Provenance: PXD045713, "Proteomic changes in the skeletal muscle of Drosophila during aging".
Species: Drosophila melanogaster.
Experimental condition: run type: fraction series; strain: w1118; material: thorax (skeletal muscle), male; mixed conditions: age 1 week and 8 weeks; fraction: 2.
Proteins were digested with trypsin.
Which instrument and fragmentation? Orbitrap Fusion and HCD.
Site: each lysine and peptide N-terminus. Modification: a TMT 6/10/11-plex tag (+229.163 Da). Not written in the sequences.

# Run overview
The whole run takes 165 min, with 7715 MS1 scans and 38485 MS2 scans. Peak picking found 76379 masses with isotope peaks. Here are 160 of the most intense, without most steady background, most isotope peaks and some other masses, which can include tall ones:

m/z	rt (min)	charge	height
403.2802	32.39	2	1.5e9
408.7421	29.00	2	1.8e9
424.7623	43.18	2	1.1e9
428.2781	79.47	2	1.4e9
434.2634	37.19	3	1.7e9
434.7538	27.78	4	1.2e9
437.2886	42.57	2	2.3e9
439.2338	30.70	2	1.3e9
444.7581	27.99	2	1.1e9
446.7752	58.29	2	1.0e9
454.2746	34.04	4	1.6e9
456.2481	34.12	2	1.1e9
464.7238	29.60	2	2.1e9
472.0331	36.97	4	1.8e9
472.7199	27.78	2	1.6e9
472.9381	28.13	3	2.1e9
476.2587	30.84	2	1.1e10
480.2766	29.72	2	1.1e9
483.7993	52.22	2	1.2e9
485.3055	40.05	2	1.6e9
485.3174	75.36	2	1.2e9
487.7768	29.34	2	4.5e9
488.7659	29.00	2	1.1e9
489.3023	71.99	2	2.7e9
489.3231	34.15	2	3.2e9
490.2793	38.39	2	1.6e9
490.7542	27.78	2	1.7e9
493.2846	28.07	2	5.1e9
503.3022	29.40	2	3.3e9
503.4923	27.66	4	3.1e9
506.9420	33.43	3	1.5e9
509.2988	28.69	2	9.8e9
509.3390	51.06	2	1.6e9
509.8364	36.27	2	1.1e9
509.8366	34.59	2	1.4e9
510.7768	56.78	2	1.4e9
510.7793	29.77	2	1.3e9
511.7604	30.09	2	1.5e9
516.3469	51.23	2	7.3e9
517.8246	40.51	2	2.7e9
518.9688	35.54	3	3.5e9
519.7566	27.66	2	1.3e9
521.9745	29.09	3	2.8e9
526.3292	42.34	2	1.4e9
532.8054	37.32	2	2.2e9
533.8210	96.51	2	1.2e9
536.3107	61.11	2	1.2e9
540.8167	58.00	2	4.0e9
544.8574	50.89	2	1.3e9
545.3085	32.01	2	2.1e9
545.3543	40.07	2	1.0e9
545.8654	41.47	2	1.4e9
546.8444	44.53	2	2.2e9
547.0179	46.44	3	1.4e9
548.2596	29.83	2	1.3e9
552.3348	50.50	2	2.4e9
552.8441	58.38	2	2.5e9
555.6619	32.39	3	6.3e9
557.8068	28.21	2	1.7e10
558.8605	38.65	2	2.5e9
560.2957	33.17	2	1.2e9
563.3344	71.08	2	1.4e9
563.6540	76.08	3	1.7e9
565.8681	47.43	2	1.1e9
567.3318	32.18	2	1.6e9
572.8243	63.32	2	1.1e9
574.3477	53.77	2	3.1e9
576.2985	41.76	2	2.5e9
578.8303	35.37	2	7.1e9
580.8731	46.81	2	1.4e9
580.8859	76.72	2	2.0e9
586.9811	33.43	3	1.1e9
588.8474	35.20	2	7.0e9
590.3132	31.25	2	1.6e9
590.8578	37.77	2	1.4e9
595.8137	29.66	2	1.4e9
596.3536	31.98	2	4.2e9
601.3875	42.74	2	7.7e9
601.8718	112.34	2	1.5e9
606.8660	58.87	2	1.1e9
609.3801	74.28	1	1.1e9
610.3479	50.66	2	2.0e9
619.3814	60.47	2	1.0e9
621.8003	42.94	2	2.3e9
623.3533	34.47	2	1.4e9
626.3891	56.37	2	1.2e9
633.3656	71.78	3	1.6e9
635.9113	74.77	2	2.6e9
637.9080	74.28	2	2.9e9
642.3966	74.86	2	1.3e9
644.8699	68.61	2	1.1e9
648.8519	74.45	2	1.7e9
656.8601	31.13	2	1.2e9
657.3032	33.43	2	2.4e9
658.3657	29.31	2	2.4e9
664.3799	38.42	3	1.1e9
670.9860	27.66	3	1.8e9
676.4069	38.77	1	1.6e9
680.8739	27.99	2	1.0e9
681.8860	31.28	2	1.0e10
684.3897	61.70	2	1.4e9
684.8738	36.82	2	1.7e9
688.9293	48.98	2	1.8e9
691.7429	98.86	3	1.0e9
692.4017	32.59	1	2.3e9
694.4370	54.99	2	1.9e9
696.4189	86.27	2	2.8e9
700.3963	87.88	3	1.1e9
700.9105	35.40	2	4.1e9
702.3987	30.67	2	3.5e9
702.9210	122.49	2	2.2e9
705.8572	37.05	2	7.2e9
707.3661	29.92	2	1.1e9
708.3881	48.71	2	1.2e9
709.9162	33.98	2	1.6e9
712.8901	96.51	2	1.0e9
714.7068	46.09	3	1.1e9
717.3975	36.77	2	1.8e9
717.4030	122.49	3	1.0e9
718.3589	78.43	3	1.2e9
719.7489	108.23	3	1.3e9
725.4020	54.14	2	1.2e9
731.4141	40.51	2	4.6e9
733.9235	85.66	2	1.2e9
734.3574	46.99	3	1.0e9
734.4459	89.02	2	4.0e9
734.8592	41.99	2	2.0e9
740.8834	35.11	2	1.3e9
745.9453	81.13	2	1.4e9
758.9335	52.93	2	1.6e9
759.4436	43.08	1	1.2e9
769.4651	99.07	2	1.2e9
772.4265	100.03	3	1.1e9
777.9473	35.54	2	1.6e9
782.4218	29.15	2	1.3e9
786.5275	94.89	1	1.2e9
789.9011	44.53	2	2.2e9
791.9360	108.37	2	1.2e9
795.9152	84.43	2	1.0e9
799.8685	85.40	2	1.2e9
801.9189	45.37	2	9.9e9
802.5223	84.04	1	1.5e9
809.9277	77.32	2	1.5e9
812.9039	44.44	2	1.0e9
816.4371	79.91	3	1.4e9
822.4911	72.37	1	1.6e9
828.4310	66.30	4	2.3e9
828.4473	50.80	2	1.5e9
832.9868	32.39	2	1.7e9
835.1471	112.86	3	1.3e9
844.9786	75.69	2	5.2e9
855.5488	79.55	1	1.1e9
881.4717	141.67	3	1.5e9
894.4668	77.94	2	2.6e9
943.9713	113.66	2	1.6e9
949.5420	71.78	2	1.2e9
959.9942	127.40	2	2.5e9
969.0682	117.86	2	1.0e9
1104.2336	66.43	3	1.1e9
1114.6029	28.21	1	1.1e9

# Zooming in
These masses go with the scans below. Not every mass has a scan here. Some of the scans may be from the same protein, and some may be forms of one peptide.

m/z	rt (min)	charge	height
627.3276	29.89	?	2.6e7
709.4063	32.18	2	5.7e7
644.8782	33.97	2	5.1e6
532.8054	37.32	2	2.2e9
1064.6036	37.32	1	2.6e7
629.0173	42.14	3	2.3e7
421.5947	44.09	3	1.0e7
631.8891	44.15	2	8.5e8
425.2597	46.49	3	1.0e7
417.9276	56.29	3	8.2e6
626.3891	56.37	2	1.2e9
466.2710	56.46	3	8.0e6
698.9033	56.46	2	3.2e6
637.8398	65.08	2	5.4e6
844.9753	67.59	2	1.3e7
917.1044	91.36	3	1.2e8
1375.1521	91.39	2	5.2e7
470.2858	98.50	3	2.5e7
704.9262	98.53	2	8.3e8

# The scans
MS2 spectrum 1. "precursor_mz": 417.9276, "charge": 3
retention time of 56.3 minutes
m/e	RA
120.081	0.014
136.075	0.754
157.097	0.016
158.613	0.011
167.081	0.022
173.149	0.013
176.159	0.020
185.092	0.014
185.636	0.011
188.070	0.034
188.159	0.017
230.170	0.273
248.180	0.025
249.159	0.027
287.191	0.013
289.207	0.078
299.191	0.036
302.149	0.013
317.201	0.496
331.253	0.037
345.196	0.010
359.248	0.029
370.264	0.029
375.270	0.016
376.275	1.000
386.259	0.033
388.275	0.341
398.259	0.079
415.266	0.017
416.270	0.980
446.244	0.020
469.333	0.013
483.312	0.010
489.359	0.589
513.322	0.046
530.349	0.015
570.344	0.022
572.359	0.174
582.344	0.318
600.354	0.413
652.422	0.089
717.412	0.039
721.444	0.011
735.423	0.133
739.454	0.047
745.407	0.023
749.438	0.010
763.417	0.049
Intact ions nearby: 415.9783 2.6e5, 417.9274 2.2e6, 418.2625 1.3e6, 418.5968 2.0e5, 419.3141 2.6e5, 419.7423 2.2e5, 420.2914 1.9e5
Fragment annotation: 376.275 is y1; 489.359 is y2; 652.422 is y3; 739.454 is y4; 317.201 is b1; 416.270 is b2; 513.322 is b3; 600.354 is b4; 763.417 is b5; 359.248 is y1-NH3; 721.444 is y4-H2O; 398.259 is b2-H2O; 582.344 is b4-H2O; 745.407 is b5-H2O; 289.207 is a1; 388.275 is a2; 572.359 is a4; 735.423 is a5; 157.097 is int. PS-CO; 167.081 is int. PS-H2O; 185.092 is int. PS; 136.075 is immonium Y; 230.170 is cleaved tag
Putative peptide: SVPSYLK (secure)

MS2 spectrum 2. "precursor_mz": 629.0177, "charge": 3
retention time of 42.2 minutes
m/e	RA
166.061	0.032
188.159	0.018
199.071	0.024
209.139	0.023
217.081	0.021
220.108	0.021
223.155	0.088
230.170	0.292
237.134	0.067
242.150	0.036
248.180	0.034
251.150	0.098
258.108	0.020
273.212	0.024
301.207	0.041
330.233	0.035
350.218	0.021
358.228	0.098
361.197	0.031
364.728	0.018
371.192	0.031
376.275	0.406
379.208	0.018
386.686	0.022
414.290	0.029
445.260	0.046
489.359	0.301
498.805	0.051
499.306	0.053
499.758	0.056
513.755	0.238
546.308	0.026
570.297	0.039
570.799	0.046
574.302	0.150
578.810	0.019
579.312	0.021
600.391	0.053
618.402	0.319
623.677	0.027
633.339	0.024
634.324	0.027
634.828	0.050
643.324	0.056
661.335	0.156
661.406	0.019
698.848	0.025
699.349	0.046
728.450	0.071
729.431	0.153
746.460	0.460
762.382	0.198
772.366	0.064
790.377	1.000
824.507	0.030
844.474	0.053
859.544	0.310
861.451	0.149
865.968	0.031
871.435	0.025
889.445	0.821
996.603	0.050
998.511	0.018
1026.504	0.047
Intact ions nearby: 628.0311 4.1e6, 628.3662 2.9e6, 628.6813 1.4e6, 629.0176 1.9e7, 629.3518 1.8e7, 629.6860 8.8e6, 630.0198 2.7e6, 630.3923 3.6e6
Fragment annotation: 376.275 is y1; 489.359 is y2; 618.402 is y3; 746.460 is y4; 859.544 is y5; 996.603 is y6; 498.805 is y6++; 358.228 is b1; 445.260 is b2; 574.302 is b3; 661.335 is b4; 790.377 is b5; 889.445 is b6; 1026.504 is b7; 513.755 is b7++; 570.297 is b8++; 634.324 is b9++; 698.848 is b10++; 600.391 is y3-H2O; 728.450 is y4-H2O; 729.431 is y4-NH3; 364.728 is y4-H2O++; 643.324 is b4-H2O; 772.366 is b5-H2O; 871.435 is b6-H2O; 330.233 is a1; 546.308 is a3; 633.339 is a4; 762.382 is a5; 861.451 is a6; 998.511 is a7; 199.071 is int. SE-H2O; 209.139 is int. VH-CO; 217.081 is int. SE; 223.155 is int. HL-CO; 237.134 is int. VH; 242.150 is int. LQ; 251.150 is int. HL; 258.108 is int. QE; 350.218 is int. VHL; 371.192 is int. LQE; 379.208 is int. HLQ; 230.170 is cleaved tag; 499.306 is y6++ iso1; 570.799 is b8++ iso1
Putative peptide: QSESEVHLQEIK (secure)

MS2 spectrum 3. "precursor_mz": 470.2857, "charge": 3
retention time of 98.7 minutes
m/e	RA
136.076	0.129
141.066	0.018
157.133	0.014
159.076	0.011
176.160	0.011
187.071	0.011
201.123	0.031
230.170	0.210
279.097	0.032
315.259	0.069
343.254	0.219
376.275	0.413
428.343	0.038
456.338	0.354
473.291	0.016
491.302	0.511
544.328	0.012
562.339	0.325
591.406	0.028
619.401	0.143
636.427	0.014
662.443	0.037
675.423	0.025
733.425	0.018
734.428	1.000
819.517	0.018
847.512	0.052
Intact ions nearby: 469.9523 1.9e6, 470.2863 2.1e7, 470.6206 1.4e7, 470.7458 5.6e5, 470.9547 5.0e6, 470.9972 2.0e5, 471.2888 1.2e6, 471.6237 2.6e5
Fragment annotation: 376.275 is y1; 491.302 is y2; 562.339 is y3; 675.423 is y4; 343.254 is b1; 456.338 is b2; 619.401 is b3; 734.428 is b4; 847.512 is b5; 473.291 is y2-H2O; 544.328 is y3-H2O; 315.259 is a1; 428.343 is a2; 591.406 is a3; 819.517 is a5; 159.076 is int. AD-CO; 187.071 is int. AD; 279.097 is int. YD; 136.076 is immonium Y; 230.170 is cleaved tag
Putative peptide: LLYDLADK (secure)

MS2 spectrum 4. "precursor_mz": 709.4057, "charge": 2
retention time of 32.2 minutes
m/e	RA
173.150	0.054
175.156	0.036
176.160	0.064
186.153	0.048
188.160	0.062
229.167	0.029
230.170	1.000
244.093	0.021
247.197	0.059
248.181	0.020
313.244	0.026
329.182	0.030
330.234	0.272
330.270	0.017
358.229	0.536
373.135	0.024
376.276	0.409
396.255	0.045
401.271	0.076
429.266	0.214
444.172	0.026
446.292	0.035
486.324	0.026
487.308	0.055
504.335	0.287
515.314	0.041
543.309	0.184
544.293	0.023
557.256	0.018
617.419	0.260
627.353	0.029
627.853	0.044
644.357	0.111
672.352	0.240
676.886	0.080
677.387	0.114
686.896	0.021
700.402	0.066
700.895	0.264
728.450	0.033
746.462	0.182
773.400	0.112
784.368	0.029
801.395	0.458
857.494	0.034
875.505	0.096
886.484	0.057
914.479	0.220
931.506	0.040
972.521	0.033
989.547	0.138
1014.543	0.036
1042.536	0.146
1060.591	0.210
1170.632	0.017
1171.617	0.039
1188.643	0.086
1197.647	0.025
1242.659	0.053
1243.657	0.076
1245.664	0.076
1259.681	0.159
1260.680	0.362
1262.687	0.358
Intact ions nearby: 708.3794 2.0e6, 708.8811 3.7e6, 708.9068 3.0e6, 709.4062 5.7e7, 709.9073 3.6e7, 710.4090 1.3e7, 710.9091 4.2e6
Fragment annotation: 376.276 is y1; 504.335 is y2; 617.419 is y3; 746.462 is y4; 875.505 is y5; 989.547 is y6; 1060.591 is y7; 358.229 is b1; 429.266 is b2; 543.309 is b3; 672.352 is b4; 801.395 is b5; 914.479 is b6; 1042.536 is b7; 486.324 is y2-H2O; 487.308 is y2-NH3; 728.450 is y4-H2O; 857.494 is y5-H2O; 972.521 is y6-NH3; 784.368 is b5-NH3; 330.234 is a1; 401.271 is a2; 515.314 is a3; 644.357 is a4; 773.400 is a5; 886.484 is a6; 1014.543 is a7; 700.402 is parent-H2O++; 700.895 is parent-NH3++; 244.093 is int. NE; 373.135 is int. NEE; 444.172 is int. ANEE; 230.170 is cleaved tag
Putative peptide: QANEELQK (secure)

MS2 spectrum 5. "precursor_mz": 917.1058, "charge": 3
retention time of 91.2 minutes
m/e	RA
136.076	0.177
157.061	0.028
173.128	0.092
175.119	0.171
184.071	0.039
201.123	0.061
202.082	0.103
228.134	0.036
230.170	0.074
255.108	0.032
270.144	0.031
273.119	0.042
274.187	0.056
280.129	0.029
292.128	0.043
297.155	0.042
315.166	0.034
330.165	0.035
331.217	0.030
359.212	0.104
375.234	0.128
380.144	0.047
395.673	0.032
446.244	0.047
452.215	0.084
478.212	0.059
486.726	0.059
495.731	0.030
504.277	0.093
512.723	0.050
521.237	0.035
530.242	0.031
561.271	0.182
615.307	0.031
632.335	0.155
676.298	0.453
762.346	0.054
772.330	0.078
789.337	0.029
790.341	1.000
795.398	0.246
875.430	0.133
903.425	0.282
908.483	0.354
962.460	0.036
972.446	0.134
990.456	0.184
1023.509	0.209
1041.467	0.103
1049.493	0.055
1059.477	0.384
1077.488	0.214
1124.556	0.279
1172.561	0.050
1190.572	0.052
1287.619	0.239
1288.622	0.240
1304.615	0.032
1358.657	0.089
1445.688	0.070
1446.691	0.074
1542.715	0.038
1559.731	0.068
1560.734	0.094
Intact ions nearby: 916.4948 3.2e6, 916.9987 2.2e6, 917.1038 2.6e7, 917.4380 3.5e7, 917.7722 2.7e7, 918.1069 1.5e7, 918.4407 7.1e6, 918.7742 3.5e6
Fragment annotation: 175.119 is y1; 274.187 is y2; 375.234 is y3; 504.277 is y4; 632.335 is y5; 795.398 is y6; 908.483 is y7; 1023.509 is y8; 1124.556 is y9; 1287.619 is y10; 1358.657 is y11; 1445.688 is y12; 1559.731 is y13; 359.212 is b1; 446.244 is b2; 561.271 is b3; 676.298 is b4; 790.341 is b5; 903.425 is b6; 990.456 is b7; 1077.488 is b8; 1190.572 is b9; 1304.615 is b10; 615.307 is y5-NH3; 1542.715 is y13-NH3; 772.330 is b5-H2O; 972.446 is b7-H2O; 1059.477 is b8-H2O; 1172.561 is b9-H2O; 331.217 is a1; 762.346 is a5; 875.430 is a6; 962.460 is a7; 1049.493 is a8; 173.128 is int. LS-CO; 184.071 is int. NS-H2O; 201.123 is int. LS; 202.082 is int. NS; 228.134 is int. NL; 255.108 is int. NSA-H2O; 273.119 is int. NSA; 292.128 is int. YQ; 297.155 is int. NLS-H2O; 315.166 is int. NLS; 330.165 is int. TDL; 380.144 is int. YTD; 136.076 is immonium Y; 230.170 is cleaved tag; 1288.622 is y10 iso1; 1446.691 is y12 iso1; 1560.734 is y13 iso1
Putative peptide: ESDDNLSSINSAYTDLYQETVR (secure)

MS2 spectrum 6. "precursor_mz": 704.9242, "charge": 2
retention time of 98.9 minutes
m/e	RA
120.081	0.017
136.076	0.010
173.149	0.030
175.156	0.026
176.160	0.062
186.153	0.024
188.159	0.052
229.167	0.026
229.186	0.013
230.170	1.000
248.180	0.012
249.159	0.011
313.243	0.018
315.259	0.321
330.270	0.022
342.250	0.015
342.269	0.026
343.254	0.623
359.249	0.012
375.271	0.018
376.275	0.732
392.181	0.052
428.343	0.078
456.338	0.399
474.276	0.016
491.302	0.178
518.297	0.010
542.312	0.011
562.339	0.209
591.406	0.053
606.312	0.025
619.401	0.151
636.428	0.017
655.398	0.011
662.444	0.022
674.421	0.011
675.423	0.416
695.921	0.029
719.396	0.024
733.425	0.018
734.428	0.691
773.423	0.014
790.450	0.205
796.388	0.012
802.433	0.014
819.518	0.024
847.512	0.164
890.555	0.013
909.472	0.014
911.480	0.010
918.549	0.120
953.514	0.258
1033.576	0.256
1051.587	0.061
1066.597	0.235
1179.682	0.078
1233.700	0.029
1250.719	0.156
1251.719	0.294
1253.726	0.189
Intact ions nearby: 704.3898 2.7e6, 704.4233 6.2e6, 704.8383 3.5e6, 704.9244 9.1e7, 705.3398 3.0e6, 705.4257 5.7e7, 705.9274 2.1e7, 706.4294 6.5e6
The same neutral mass as scan 3, in a different charge state and at about the same time. The peaks in common include scan 3's b2, b3, b4, b5, y1, y2, y3 and y4.
Fragment annotation: 376.275 is y1; 491.302 is y2; 562.339 is y3; 675.423 is y4; 790.450 is y5; 953.514 is y6; 1066.597 is y7; 343.254 is b1; 456.338 is b2; 619.401 is b3; 734.428 is b4; 847.512 is b5; 918.549 is b6; 1033.576 is b7; 359.249 is y1-NH3; 474.276 is y2-NH3; 773.423 is y5-NH3; 315.259 is a1; 428.343 is a2; 591.406 is a3; 819.518 is a5; 890.555 is a6; 695.921 is parent-H2O++; 392.181 is int. LYD; 136.076 is immonium Y; 230.170 is cleaved tag
Putative peptide: LLYDLADK (secure)

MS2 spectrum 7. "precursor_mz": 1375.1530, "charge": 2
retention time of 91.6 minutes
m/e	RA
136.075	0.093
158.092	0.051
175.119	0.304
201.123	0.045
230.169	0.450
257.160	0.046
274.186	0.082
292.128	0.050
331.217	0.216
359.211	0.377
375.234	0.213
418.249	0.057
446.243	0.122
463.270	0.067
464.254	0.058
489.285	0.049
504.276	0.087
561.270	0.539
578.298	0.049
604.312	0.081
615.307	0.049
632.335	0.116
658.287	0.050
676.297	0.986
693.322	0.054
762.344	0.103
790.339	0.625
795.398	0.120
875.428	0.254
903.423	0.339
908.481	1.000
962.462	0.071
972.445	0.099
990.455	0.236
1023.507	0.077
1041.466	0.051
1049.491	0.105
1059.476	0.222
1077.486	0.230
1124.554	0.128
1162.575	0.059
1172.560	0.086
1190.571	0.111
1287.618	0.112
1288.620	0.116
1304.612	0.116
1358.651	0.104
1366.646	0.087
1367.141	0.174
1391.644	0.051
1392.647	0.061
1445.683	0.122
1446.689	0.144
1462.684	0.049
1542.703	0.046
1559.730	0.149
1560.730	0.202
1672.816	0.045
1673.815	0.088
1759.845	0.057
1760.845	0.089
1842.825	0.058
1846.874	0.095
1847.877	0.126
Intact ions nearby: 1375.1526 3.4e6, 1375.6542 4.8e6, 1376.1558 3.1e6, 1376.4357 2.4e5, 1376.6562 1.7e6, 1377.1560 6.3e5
Same neutral mass as scan 5, at another charge and at about the same time. Recurring here: scan 5's y6, y7, y8, y9, y10, y11, y12 and y13.
Fragment annotation: 175.119 is y1; 274.186 is y2; 375.234 is y3; 504.276 is y4; 632.335 is y5; 795.398 is y6; 908.481 is y7; 1023.507 is y8; 1124.554 is y9; 1287.618 is y10; 1358.651 is y11; 1445.683 is y12; 1559.730 is y13; 1672.816 is y14; 1759.845 is y15; 1846.874 is y16; 359.211 is b1; 446.243 is b2; 561.270 is b3; 676.297 is b4; 790.339 is b5; 903.423 is b6; 990.455 is b7; 1077.486 is b8; 1190.571 is b9; 1304.612 is b10; 1391.644 is b11; 1462.684 is b12; 158.092 is y1-NH3; 257.160 is y2-NH3; 615.307 is y5-NH3; 1542.703 is y13-NH3; 658.287 is b4-H2O; 972.445 is b7-H2O; 1059.476 is b8-H2O; 1172.560 is b9-H2O; 331.217 is a1; 418.249 is a2; 762.344 is a5; 875.428 is a6; 962.462 is a7; 1049.491 is a8; 1162.575 is a9; 1366.646 is parent-NH3++; 201.123 is int. LS; 292.128 is int. YQ; 136.075 is immonium Y; 230.169 is cleaved tag; 1288.620 is y10 iso1; 1367.141 is parent-NH3++ iso1; 1392.647 is b11 iso1; 1446.689 is y12 iso1; 1560.730 is y13 iso1; 1673.815 is y14 iso1; 1760.845 is y15 iso1; 1847.877 is y16 iso1
Putative peptide: ESDDNLSSINSAYTDLYQETVR (secure)

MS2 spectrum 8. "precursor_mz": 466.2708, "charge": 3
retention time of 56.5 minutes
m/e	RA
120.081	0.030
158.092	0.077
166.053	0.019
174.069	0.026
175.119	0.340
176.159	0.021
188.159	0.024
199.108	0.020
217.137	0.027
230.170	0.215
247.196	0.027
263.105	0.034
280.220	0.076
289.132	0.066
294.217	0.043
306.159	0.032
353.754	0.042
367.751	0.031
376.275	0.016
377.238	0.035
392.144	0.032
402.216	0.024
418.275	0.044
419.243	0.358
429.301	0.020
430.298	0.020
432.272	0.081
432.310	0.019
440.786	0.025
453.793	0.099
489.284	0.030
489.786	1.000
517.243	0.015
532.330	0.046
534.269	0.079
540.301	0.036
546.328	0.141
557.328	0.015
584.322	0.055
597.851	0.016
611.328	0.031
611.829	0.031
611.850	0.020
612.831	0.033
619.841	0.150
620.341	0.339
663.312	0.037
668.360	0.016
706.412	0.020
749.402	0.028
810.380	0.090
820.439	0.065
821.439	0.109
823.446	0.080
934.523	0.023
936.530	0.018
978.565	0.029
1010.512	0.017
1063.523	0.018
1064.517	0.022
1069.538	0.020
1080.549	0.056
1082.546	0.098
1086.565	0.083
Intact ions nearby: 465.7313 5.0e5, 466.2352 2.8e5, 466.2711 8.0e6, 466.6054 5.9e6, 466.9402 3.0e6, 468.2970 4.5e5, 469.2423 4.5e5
Fragment annotation: 175.119 is y1; 306.159 is y2; 419.243 is y3; 534.269 is y4; 663.312 is y5; 810.380 is y6; 294.217 is b1++; 367.751 is b2++; 432.272 is b3++; 978.565 is b4; 489.786 is b4++; 546.328 is b5++; 611.850 is b6++; 158.092 is y1-NH3; 289.132 is y2-NH3; 402.216 is y3-NH3; 517.243 is y4-NH3; 392.144 is int. FED; 120.081 is immonium F; 230.170 is cleaved tag
Putative peptide: KFEDLMR (secure)

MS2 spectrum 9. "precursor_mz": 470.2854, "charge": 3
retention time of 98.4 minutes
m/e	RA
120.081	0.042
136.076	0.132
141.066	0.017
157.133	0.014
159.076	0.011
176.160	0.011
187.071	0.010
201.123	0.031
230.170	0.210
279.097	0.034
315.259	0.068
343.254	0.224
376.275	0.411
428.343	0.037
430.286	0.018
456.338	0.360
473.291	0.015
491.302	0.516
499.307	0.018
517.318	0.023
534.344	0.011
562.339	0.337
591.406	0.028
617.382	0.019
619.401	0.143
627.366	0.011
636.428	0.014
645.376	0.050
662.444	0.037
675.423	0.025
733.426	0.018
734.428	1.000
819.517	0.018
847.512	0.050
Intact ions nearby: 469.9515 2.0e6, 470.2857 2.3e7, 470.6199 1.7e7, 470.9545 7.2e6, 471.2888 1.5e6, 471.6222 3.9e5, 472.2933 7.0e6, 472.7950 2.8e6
The same neutral mass as scan 6, in a different charge state. Recurring here: that scan's b2, b3, b4, b5, y1, y2, y3 and y4.
Fragment annotation: 376.275 is y1; 491.302 is y2; 562.339 is y3; 675.423 is y4; 343.254 is b1; 456.338 is b2; 619.401 is b3; 734.428 is b4; 847.512 is b5; 473.291 is y2-H2O; 315.259 is a1; 428.343 is a2; 591.406 is a3; 819.517 is a5; 159.076 is int. AD-CO; 187.071 is int. AD; 279.097 is int. YD; 136.076 is immonium Y; 230.170 is cleaved tag
Putative peptide: LLYDLADK (secure)

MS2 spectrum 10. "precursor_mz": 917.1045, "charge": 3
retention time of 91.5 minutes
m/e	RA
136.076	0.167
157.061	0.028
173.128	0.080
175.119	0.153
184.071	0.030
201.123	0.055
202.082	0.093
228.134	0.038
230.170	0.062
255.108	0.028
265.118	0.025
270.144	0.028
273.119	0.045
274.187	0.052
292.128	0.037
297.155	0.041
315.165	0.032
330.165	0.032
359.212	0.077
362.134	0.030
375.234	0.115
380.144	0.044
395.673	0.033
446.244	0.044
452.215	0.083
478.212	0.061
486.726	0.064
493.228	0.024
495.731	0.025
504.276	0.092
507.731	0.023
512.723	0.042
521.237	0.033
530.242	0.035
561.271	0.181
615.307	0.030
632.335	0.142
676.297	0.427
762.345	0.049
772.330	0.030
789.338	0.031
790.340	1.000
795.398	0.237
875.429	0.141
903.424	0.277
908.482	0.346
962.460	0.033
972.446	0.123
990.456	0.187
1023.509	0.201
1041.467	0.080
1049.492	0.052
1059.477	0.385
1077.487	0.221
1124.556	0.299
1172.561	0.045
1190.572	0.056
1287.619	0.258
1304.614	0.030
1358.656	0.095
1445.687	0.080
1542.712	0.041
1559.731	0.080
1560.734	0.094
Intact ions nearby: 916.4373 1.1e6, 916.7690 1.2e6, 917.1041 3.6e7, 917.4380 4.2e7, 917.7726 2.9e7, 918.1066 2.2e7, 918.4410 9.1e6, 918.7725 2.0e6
Same neutral mass as scan 7, at another charge and at about the same time. Shared peaks include that scan's y6, y7, y8, y9, y10, y11, y12 and y13.
Fragment annotation: 175.119 is y1; 274.187 is y2; 375.234 is y3; 504.276 is y4; 632.335 is y5; 795.398 is y6; 908.482 is y7; 1023.509 is y8; 1124.556 is y9; 1287.619 is y10; 1358.656 is y11; 1445.687 is y12; 1559.731 is y13; 359.212 is b1; 446.244 is b2; 561.271 is b3; 676.297 is b4; 790.340 is b5; 903.424 is b6; 990.456 is b7; 1077.487 is b8; 1190.572 is b9; 1304.614 is b10; 615.307 is y5-NH3; 1542.712 is y13-NH3; 772.330 is b5-H2O; 972.446 is b7-H2O; 1059.477 is b8-H2O; 1172.561 is b9-H2O; 762.345 is a5; 875.429 is a6; 962.460 is a7; 1049.492 is a8; 173.128 is int. LS-CO; 184.071 is int. NS-H2O; 201.123 is int. LS; 202.082 is int. NS; 228.134 is int. NL; 255.108 is int. NSA-H2O; 265.118 is int. YT; 273.119 is int. NSA; 292.128 is int. YQ; 297.155 is int. NLS-H2O; 315.165 is int. NLS; 330.165 is int. TDL; 362.134 is int. YTD-H2O; 380.144 is int. YTD; 493.228 is int. YTDL; 136.076 is immonium Y; 230.170 is cleaved tag; 1560.734 is y13 iso1
Putative peptide: ESDDNLSSINSAYTDLYQETVR (secure)

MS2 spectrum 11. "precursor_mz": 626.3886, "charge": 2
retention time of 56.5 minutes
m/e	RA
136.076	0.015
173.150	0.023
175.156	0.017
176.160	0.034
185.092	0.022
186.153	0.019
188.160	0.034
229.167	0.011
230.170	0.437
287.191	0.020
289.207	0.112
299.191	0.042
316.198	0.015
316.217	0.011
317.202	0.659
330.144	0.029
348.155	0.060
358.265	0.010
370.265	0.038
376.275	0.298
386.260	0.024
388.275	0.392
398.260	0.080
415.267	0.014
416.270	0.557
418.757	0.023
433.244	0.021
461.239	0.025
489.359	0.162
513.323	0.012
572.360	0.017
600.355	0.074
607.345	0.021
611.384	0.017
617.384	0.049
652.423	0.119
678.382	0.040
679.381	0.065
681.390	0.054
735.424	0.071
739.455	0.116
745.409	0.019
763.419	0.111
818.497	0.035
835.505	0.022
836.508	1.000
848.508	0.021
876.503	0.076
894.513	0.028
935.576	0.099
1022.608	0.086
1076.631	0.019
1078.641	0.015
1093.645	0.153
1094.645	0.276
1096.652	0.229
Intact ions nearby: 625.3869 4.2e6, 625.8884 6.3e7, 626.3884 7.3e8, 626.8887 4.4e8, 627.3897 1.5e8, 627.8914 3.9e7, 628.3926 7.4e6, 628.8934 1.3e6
The same neutral mass as scan 1, in a different charge state and at about the same time. Shared peaks include that scan's b2, b3, b4, b5, y1, y2, y3 and y4.
Fragment annotation: 376.275 is y1; 489.359 is y2; 652.423 is y3; 739.455 is y4; 836.508 is y5; 418.757 is y5++; 935.576 is y6; 317.202 is b1; 416.270 is b2; 513.323 is b3; 600.355 is b4; 763.419 is b5; 876.503 is b6; 358.265 is y1-H2O; 818.497 is y5-H2O; 398.260 is b2-H2O; 745.409 is b5-H2O; 289.207 is a1; 388.275 is a2; 572.360 is a4; 735.424 is a5; 848.508 is a6; 617.384 is parent-H2O++; 185.092 is int. PS; 330.144 is int. PSY-H2O; 348.155 is int. PSY; 461.239 is int. PSYL; 136.076 is immonium Y; 230.170 is cleaved tag
Putative peptide: SVPSYLK (secure)

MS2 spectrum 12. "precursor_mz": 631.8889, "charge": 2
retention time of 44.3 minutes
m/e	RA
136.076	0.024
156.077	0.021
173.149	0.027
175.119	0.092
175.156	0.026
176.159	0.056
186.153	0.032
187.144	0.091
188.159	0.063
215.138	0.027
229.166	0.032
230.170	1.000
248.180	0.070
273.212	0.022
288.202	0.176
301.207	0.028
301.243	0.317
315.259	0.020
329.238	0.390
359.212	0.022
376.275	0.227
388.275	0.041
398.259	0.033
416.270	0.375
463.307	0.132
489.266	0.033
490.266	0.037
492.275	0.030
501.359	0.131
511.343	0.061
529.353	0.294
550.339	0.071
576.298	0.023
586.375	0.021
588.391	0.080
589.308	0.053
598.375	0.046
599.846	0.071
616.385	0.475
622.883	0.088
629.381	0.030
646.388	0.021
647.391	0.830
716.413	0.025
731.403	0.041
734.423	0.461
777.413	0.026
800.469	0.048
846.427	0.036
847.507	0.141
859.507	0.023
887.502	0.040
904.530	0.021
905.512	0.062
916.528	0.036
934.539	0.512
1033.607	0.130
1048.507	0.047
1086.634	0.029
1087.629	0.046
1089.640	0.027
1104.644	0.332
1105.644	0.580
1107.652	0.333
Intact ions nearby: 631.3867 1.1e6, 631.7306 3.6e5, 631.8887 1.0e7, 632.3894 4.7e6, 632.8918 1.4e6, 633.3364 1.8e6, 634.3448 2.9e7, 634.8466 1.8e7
Fragment annotation: 376.275 is y1; 463.307 is y2; 550.339 is y3; 647.391 is y4; 734.423 is y5; 847.507 is y6; 934.539 is y7; 329.238 is b1; 416.270 is b2; 529.353 is b3; 616.385 is b4; 800.469 is b6; 887.502 is b7; 629.381 is y4-H2O; 716.413 is y5-H2O; 916.528 is y7-H2O; 398.259 is b2-H2O; 511.343 is b3-H2O; 598.375 is b4-H2O; 301.243 is a1; 388.275 is a2; 501.359 is a3; 588.391 is a4; 859.507 is a7; 622.883 is parent-H2O++; 230.170 is cleaved tag
Putative peptide: VSLSPSSK (secure)

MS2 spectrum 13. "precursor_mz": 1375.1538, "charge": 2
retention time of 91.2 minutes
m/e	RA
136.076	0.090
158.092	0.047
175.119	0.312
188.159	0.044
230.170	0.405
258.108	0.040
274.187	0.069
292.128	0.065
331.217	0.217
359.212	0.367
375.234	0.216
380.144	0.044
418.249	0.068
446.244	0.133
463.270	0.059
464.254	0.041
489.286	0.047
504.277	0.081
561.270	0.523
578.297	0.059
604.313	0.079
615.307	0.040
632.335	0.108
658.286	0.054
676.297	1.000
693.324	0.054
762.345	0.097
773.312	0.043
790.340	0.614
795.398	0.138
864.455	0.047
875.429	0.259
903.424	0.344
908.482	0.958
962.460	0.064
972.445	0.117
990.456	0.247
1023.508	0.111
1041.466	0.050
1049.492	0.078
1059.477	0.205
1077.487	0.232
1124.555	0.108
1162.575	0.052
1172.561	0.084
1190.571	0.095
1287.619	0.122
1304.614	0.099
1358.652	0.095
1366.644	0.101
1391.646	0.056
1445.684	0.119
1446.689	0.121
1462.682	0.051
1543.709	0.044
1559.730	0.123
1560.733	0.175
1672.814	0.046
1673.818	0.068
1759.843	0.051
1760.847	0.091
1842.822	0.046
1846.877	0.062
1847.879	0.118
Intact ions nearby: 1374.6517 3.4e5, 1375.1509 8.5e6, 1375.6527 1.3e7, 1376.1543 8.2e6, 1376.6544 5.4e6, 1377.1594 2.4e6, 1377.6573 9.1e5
Same neutral mass as scan 10, in a different charge state and at about the same time. Shared peaks include that scan's y6, y7, y8, y9, y10, y11, y12 and y13.
Fragment annotation: 175.119 is y1; 274.187 is y2; 375.234 is y3; 504.277 is y4; 632.335 is y5; 795.398 is y6; 908.482 is y7; 1023.508 is y8; 1124.555 is y9; 1287.619 is y10; 1358.652 is y11; 1445.684 is y12; 1559.730 is y13; 1672.814 is y14; 1759.843 is y15; 1846.877 is y16; 359.212 is b1; 446.244 is b2; 561.270 is b3; 676.297 is b4; 790.340 is b5; 903.424 is b6; 990.456 is b7; 1077.487 is b8; 1190.571 is b9; 1304.614 is b10; 1391.646 is b11; 1462.682 is b12; 158.092 is y1-NH3; 615.307 is y5-NH3; 658.286 is b4-H2O; 773.312 is b5-NH3; 972.445 is b7-H2O; 1059.477 is b8-H2O; 1172.561 is b9-H2O; 331.217 is a1; 418.249 is a2; 762.345 is a5; 875.429 is a6; 962.460 is a7; 1049.492 is a8; 1162.575 is a9; 1366.644 is parent-NH3++; 258.108 is int. QE; 292.128 is int. YQ; 380.144 is int. YTD; 136.076 is immonium Y; 230.170 is cleaved tag; 1446.689 is y12 iso1; 1560.733 is y13 iso1; 1673.818 is y14 iso1; 1760.847 is y15 iso1; 1847.879 is y16 iso1
Putative peptide: ESDDNLSSINSAYTDLYQETVR (secure)

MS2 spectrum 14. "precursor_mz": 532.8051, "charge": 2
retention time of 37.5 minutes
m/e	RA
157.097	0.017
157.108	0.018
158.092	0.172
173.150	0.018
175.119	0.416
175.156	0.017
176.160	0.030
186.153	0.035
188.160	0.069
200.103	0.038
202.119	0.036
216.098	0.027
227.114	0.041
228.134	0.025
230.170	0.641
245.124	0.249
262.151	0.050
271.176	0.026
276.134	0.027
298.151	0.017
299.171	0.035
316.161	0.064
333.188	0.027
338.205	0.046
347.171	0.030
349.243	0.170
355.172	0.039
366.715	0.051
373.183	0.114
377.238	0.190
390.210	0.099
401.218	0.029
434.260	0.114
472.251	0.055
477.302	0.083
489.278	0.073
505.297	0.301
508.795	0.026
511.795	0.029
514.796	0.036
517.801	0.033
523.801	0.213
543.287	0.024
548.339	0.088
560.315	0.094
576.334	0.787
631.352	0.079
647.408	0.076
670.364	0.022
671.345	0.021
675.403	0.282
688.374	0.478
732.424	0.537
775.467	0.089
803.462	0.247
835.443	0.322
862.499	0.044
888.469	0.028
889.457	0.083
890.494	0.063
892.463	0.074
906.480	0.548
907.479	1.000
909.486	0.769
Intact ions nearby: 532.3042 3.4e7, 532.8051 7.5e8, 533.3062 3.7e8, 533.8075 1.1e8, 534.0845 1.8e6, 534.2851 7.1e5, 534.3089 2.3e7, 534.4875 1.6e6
Fragment annotation: 175.119 is y1; 262.151 is y2; 333.188 is y3; 390.210 is y4; 489.278 is y5; 560.315 is y6; 631.352 is y7; 688.374 is y8; 377.238 is b1; 434.260 is b2; 505.297 is b3; 576.334 is b4; 675.403 is b5; 732.424 is b6; 803.462 is b7; 890.494 is b8; 157.108 is y1-H2O; 158.092 is y1-NH3; 245.124 is y2-NH3; 316.161 is y3-NH3; 373.183 is y4-NH3; 472.251 is y5-NH3; 543.287 is y6-NH3; 670.364 is y8-H2O; 671.345 is y8-NH3; 349.243 is a1; 477.302 is a3; 548.339 is a4; 647.408 is a5; 775.467 is a7; 862.499 is a8; 523.801 is parent-H2O++; 157.097 is int. VG; 200.103 is int. GAA; 216.098 is int. GAS; 228.134 is int. AVG; 299.171 is int. GAAV; 230.170 is cleaved tag
Putative peptide: FGAAVGASR (secure)

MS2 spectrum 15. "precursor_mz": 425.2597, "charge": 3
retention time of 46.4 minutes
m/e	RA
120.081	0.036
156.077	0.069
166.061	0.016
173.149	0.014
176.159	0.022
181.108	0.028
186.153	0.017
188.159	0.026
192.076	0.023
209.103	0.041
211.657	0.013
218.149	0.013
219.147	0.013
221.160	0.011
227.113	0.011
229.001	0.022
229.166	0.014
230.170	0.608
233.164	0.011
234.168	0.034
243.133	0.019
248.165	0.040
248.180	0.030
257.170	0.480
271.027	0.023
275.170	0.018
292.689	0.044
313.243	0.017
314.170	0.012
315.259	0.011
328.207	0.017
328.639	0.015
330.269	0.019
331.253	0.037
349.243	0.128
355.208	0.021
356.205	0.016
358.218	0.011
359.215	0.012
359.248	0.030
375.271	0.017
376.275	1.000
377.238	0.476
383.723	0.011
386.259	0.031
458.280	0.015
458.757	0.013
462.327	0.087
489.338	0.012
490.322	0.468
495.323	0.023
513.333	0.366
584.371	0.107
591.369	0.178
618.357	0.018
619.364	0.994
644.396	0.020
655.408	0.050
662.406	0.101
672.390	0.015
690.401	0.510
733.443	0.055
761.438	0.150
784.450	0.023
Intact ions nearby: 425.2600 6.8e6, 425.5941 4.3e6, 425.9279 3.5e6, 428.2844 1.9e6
Fragment annotation: 376.275 is y1; 513.333 is y2; 257.170 is y2++; 584.371 is y3; 292.689 is y3++; 655.408 is y4; 328.207 is y4++; 784.450 is y5; 377.238 is b1; 490.322 is b2; 619.364 is b3; 690.401 is b4; 761.438 is b5; 359.248 is y1-NH3; 495.323 is y2-H2O; 383.723 is y5-H2O++; 672.390 is b4-H2O; 349.243 is a1; 462.327 is a2; 591.369 is a3; 662.406 is a4; 733.443 is a5; 181.108 is int. AH-CO; 209.103 is int. AH; 243.133 is int. LE; 314.170 is int. LEA; 120.081 is immonium F; 230.170 is cleaved tag
Putative peptide: FLEAAHK (secure)

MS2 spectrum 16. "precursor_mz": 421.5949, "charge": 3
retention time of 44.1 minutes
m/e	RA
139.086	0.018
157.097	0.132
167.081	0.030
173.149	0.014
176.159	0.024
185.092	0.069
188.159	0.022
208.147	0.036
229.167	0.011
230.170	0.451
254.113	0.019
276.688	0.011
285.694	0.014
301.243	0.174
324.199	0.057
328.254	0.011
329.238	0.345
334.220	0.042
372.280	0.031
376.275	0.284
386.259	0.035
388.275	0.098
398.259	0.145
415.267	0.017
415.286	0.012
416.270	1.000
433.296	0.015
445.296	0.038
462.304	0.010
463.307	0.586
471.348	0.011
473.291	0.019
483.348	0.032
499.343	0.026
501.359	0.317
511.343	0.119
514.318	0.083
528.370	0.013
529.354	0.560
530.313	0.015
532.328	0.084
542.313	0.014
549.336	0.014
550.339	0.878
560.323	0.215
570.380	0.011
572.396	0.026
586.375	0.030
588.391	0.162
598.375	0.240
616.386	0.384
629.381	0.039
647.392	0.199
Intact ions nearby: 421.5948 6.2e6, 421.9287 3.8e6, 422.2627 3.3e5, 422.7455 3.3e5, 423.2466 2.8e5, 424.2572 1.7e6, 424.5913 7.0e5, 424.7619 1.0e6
The same neutral mass as scan 12, at another charge and at about the same time. Recurring here: scan 12's b1, b2, b3, b4, y1, y2, y3 and y4.
Fragment annotation: 376.275 is y1; 463.307 is y2; 550.339 is y3; 647.392 is y4; 324.199 is y4++; 329.238 is b1; 416.270 is b2; 529.354 is b3; 616.386 is b4; 445.296 is y2-H2O; 532.328 is y3-H2O; 629.381 is y4-H2O; 398.259 is b2-H2O; 511.343 is b3-H2O; 598.375 is b4-H2O; 301.243 is a1; 388.275 is a2; 501.359 is a3; 588.391 is a4; 157.097 is int. SP-CO; 167.081 is int. SP-H2O; 185.092 is int. SP; 230.170 is cleaved tag
Putative peptide: VSLSPSSK (secure)

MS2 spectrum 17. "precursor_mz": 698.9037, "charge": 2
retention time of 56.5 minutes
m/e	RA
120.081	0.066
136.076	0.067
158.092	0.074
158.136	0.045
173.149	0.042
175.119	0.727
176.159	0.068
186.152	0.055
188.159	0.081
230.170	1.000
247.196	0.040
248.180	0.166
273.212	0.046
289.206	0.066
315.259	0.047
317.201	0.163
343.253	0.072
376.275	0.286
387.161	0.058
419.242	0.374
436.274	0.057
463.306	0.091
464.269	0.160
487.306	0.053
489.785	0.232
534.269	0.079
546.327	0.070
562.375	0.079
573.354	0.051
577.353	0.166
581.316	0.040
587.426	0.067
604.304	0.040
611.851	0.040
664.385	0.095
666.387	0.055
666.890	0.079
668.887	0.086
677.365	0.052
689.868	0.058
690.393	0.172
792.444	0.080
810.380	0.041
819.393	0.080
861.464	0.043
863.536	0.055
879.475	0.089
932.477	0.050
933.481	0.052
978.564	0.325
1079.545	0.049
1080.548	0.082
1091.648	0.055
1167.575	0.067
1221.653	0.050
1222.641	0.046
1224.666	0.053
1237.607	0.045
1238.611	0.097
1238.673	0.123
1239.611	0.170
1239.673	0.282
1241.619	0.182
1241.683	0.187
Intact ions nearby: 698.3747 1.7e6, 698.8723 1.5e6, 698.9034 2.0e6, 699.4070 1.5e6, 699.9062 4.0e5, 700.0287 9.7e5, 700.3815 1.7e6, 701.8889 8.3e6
Same neutral mass as scan 8, at another charge and at about the same time. Shared peaks include that scan's b4, b4++, b5++, b6++, y1, y3, y4 and y6.
Fragment annotation: 175.119 is y1; 419.242 is y3; 534.269 is y4; 810.380 is y6; 587.426 is b1; 863.536 is b3; 978.564 is b4; 489.785 is b4++; 1091.648 is b5; 546.327 is b5++; 611.851 is b6++; 158.092 is y1-NH3; 690.393 is parent-NH3++; 120.081 is immonium F; 230.170 is cleaved tag
Putative peptide: KFEDLMR (favoured)

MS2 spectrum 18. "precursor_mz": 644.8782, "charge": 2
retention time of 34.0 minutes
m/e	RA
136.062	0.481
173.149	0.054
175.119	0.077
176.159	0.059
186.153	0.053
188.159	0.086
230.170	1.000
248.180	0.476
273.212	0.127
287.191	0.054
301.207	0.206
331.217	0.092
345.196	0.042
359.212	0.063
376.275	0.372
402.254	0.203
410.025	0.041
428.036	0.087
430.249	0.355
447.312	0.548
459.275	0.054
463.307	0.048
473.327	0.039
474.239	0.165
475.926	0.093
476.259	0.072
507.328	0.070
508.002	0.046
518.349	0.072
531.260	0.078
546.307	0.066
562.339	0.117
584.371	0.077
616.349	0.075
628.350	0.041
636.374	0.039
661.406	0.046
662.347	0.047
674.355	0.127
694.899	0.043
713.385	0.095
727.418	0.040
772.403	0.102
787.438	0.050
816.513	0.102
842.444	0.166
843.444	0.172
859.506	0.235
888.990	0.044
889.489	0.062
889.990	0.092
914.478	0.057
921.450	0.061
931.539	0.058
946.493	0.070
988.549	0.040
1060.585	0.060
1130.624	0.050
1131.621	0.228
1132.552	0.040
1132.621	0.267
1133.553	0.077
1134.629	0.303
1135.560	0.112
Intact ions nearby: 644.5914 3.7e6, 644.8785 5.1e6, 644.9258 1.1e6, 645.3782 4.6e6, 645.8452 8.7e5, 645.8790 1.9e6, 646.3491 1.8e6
Fragment annotation: 376.275 is y1; 447.312 is y2; 562.339 is y3; 661.406 is y4; 859.506 is y6; 988.549 is y7; 301.207 is b1; 430.249 is b2; 628.350 is b4; 727.418 is b5; 842.444 is b6; 273.212 is a1; 402.254 is a2; 230.170 is cleaved tag; 843.444 is b6 iso1
Putative peptide: AEPTVDAK (secure)

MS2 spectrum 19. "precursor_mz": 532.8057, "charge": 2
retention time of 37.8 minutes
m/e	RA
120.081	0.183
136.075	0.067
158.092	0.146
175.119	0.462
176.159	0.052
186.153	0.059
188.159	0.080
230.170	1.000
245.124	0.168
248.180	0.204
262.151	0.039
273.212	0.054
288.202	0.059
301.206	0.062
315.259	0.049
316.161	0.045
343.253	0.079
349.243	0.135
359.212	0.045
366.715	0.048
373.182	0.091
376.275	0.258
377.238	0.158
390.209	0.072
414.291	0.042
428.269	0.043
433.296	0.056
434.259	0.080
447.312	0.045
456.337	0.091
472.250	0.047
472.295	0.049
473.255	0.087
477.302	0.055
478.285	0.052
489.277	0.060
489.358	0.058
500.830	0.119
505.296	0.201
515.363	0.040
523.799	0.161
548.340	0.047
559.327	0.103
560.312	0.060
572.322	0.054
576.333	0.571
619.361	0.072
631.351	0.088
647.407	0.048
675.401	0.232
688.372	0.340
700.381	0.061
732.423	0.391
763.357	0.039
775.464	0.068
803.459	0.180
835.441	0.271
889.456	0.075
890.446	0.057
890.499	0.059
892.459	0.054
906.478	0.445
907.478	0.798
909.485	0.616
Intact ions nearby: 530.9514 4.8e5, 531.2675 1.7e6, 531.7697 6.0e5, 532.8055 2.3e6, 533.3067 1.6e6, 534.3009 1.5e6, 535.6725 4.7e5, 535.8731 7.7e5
Same precursor as scan 14 and at about the same time. Shared peaks include that scan's b8, y1, y2, y4, y5, y6, y7 and y8.
Fragment annotation: 175.119 is y1; 262.151 is y2; 390.209 is y4; 489.277 is y5; 560.312 is y6; 631.351 is y7; 688.372 is y8; 377.238 is b1; 434.259 is b2; 505.296 is b3; 576.333 is b4; 675.401 is b5; 732.423 is b6; 803.459 is b7; 890.499 is b8; 158.092 is y1-NH3; 245.124 is y2-NH3; 316.161 is y3-NH3; 373.182 is y4-NH3; 472.250 is y5-NH3; 349.243 is a1; 477.302 is a3; 548.340 is a4; 647.407 is a5; 775.464 is a7; 523.799 is parent-H2O++; 120.081 is immonium F; 230.170 is cleaved tag
Putative peptide: FGAAVGASR (secure)

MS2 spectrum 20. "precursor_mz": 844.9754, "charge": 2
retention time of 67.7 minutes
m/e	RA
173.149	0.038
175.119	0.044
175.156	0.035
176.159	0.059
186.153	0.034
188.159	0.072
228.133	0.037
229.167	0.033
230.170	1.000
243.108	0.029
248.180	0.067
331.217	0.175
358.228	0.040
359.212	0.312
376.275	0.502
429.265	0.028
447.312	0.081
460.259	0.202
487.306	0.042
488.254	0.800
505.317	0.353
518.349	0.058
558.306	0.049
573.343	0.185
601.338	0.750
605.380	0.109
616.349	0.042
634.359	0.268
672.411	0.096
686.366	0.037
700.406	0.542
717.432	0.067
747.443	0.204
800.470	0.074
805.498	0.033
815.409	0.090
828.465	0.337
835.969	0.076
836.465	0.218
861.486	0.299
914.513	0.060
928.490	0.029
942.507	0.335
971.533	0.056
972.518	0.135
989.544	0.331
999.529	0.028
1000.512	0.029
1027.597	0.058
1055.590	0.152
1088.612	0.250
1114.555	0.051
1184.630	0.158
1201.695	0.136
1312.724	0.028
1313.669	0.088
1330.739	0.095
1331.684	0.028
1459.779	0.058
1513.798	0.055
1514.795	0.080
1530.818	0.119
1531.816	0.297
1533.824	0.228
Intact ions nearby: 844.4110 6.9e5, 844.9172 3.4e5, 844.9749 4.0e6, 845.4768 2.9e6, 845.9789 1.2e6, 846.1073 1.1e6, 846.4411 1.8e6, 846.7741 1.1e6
Fragment annotation: 376.275 is y1; 505.317 is y2; 634.359 is y3; 747.443 is y4; 861.486 is y5; 989.544 is y6; 1088.612 is y7; 1201.695 is y8; 1330.739 is y9; 359.212 is b1; 488.254 is b2; 601.338 is b3; 700.406 is b4; 828.465 is b5; 942.507 is b6; 1055.590 is b7; 1184.630 is b8; 1313.669 is b9; 487.306 is y2-H2O; 616.349 is y3-H2O; 971.533 is y6-H2O; 972.518 is y6-NH3; 1312.724 is y9-H2O; 331.217 is a1; 460.259 is a2; 573.343 is a3; 672.411 is a4; 800.470 is a5; 914.513 is a6; 1027.597 is a7; 835.969 is parent-H2O++; 836.465 is parent-NH3++; 228.133 is int. VQ; 243.108 is int. QN; 230.170 is cleaved tag
Putative peptide: EELVQNLEEK (secure)

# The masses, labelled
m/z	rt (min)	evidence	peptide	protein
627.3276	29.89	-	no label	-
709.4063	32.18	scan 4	QANEELQK	CLIP-190
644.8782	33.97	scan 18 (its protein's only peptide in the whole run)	AEPTVDAK	bin3 (rests on one peptide)
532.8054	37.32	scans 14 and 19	FGAAVGASR	wal
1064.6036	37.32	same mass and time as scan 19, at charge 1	FGAAVGASR	wal
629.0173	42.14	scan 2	QSESEVHLQEIK	CLIP-190
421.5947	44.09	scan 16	VSLSPSSK	CLIP-190
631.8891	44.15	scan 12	VSLSPSSK	CLIP-190
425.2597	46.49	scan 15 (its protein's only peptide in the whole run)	FLEAAHK	Bulli (rests on one peptide)
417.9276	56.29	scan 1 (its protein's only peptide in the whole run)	SVPSYLK	Isoform E of Uncharacterized protein CG45076 (C0HK92-2) (or a close relative) (rests on one peptide)
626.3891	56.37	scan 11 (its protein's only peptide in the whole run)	SVPSYLK	Isoform E of Uncharacterized protein CG45076 (C0HK92-2) (or a close relative) (rests on one peptide)
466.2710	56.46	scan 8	KFEDLMR	AT25567p (Q9VC66)
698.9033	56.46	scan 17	KFEDLMR (uncertain)	AT25567p (Q9VC66), if the peptide is right
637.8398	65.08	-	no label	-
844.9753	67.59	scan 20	EELVQNLEEK	CLIP-190
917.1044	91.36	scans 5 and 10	ESDDNLSSINSAYTDLYQETVR	a variant or close relative of CLIP-190
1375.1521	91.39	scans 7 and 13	ESDDNLSSINSAYTDLYQETVR	a variant or close relative of CLIP-190
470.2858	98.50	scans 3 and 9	LLYDLADK	wal
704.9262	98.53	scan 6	LLYDLADK	wal

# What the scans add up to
- Scans 2, 4, 5, 7, 10, 12, 13, 16 and 20: 5 peptides of Restin homolog (CLIP-190, Q9VJE5) or of its close relatives.
- Scans 3, 6, 9, 14 and 19: 2 peptides of LD07532p (wal, Q7KLW5). These scans cover residues 243-259 of its 340 residues.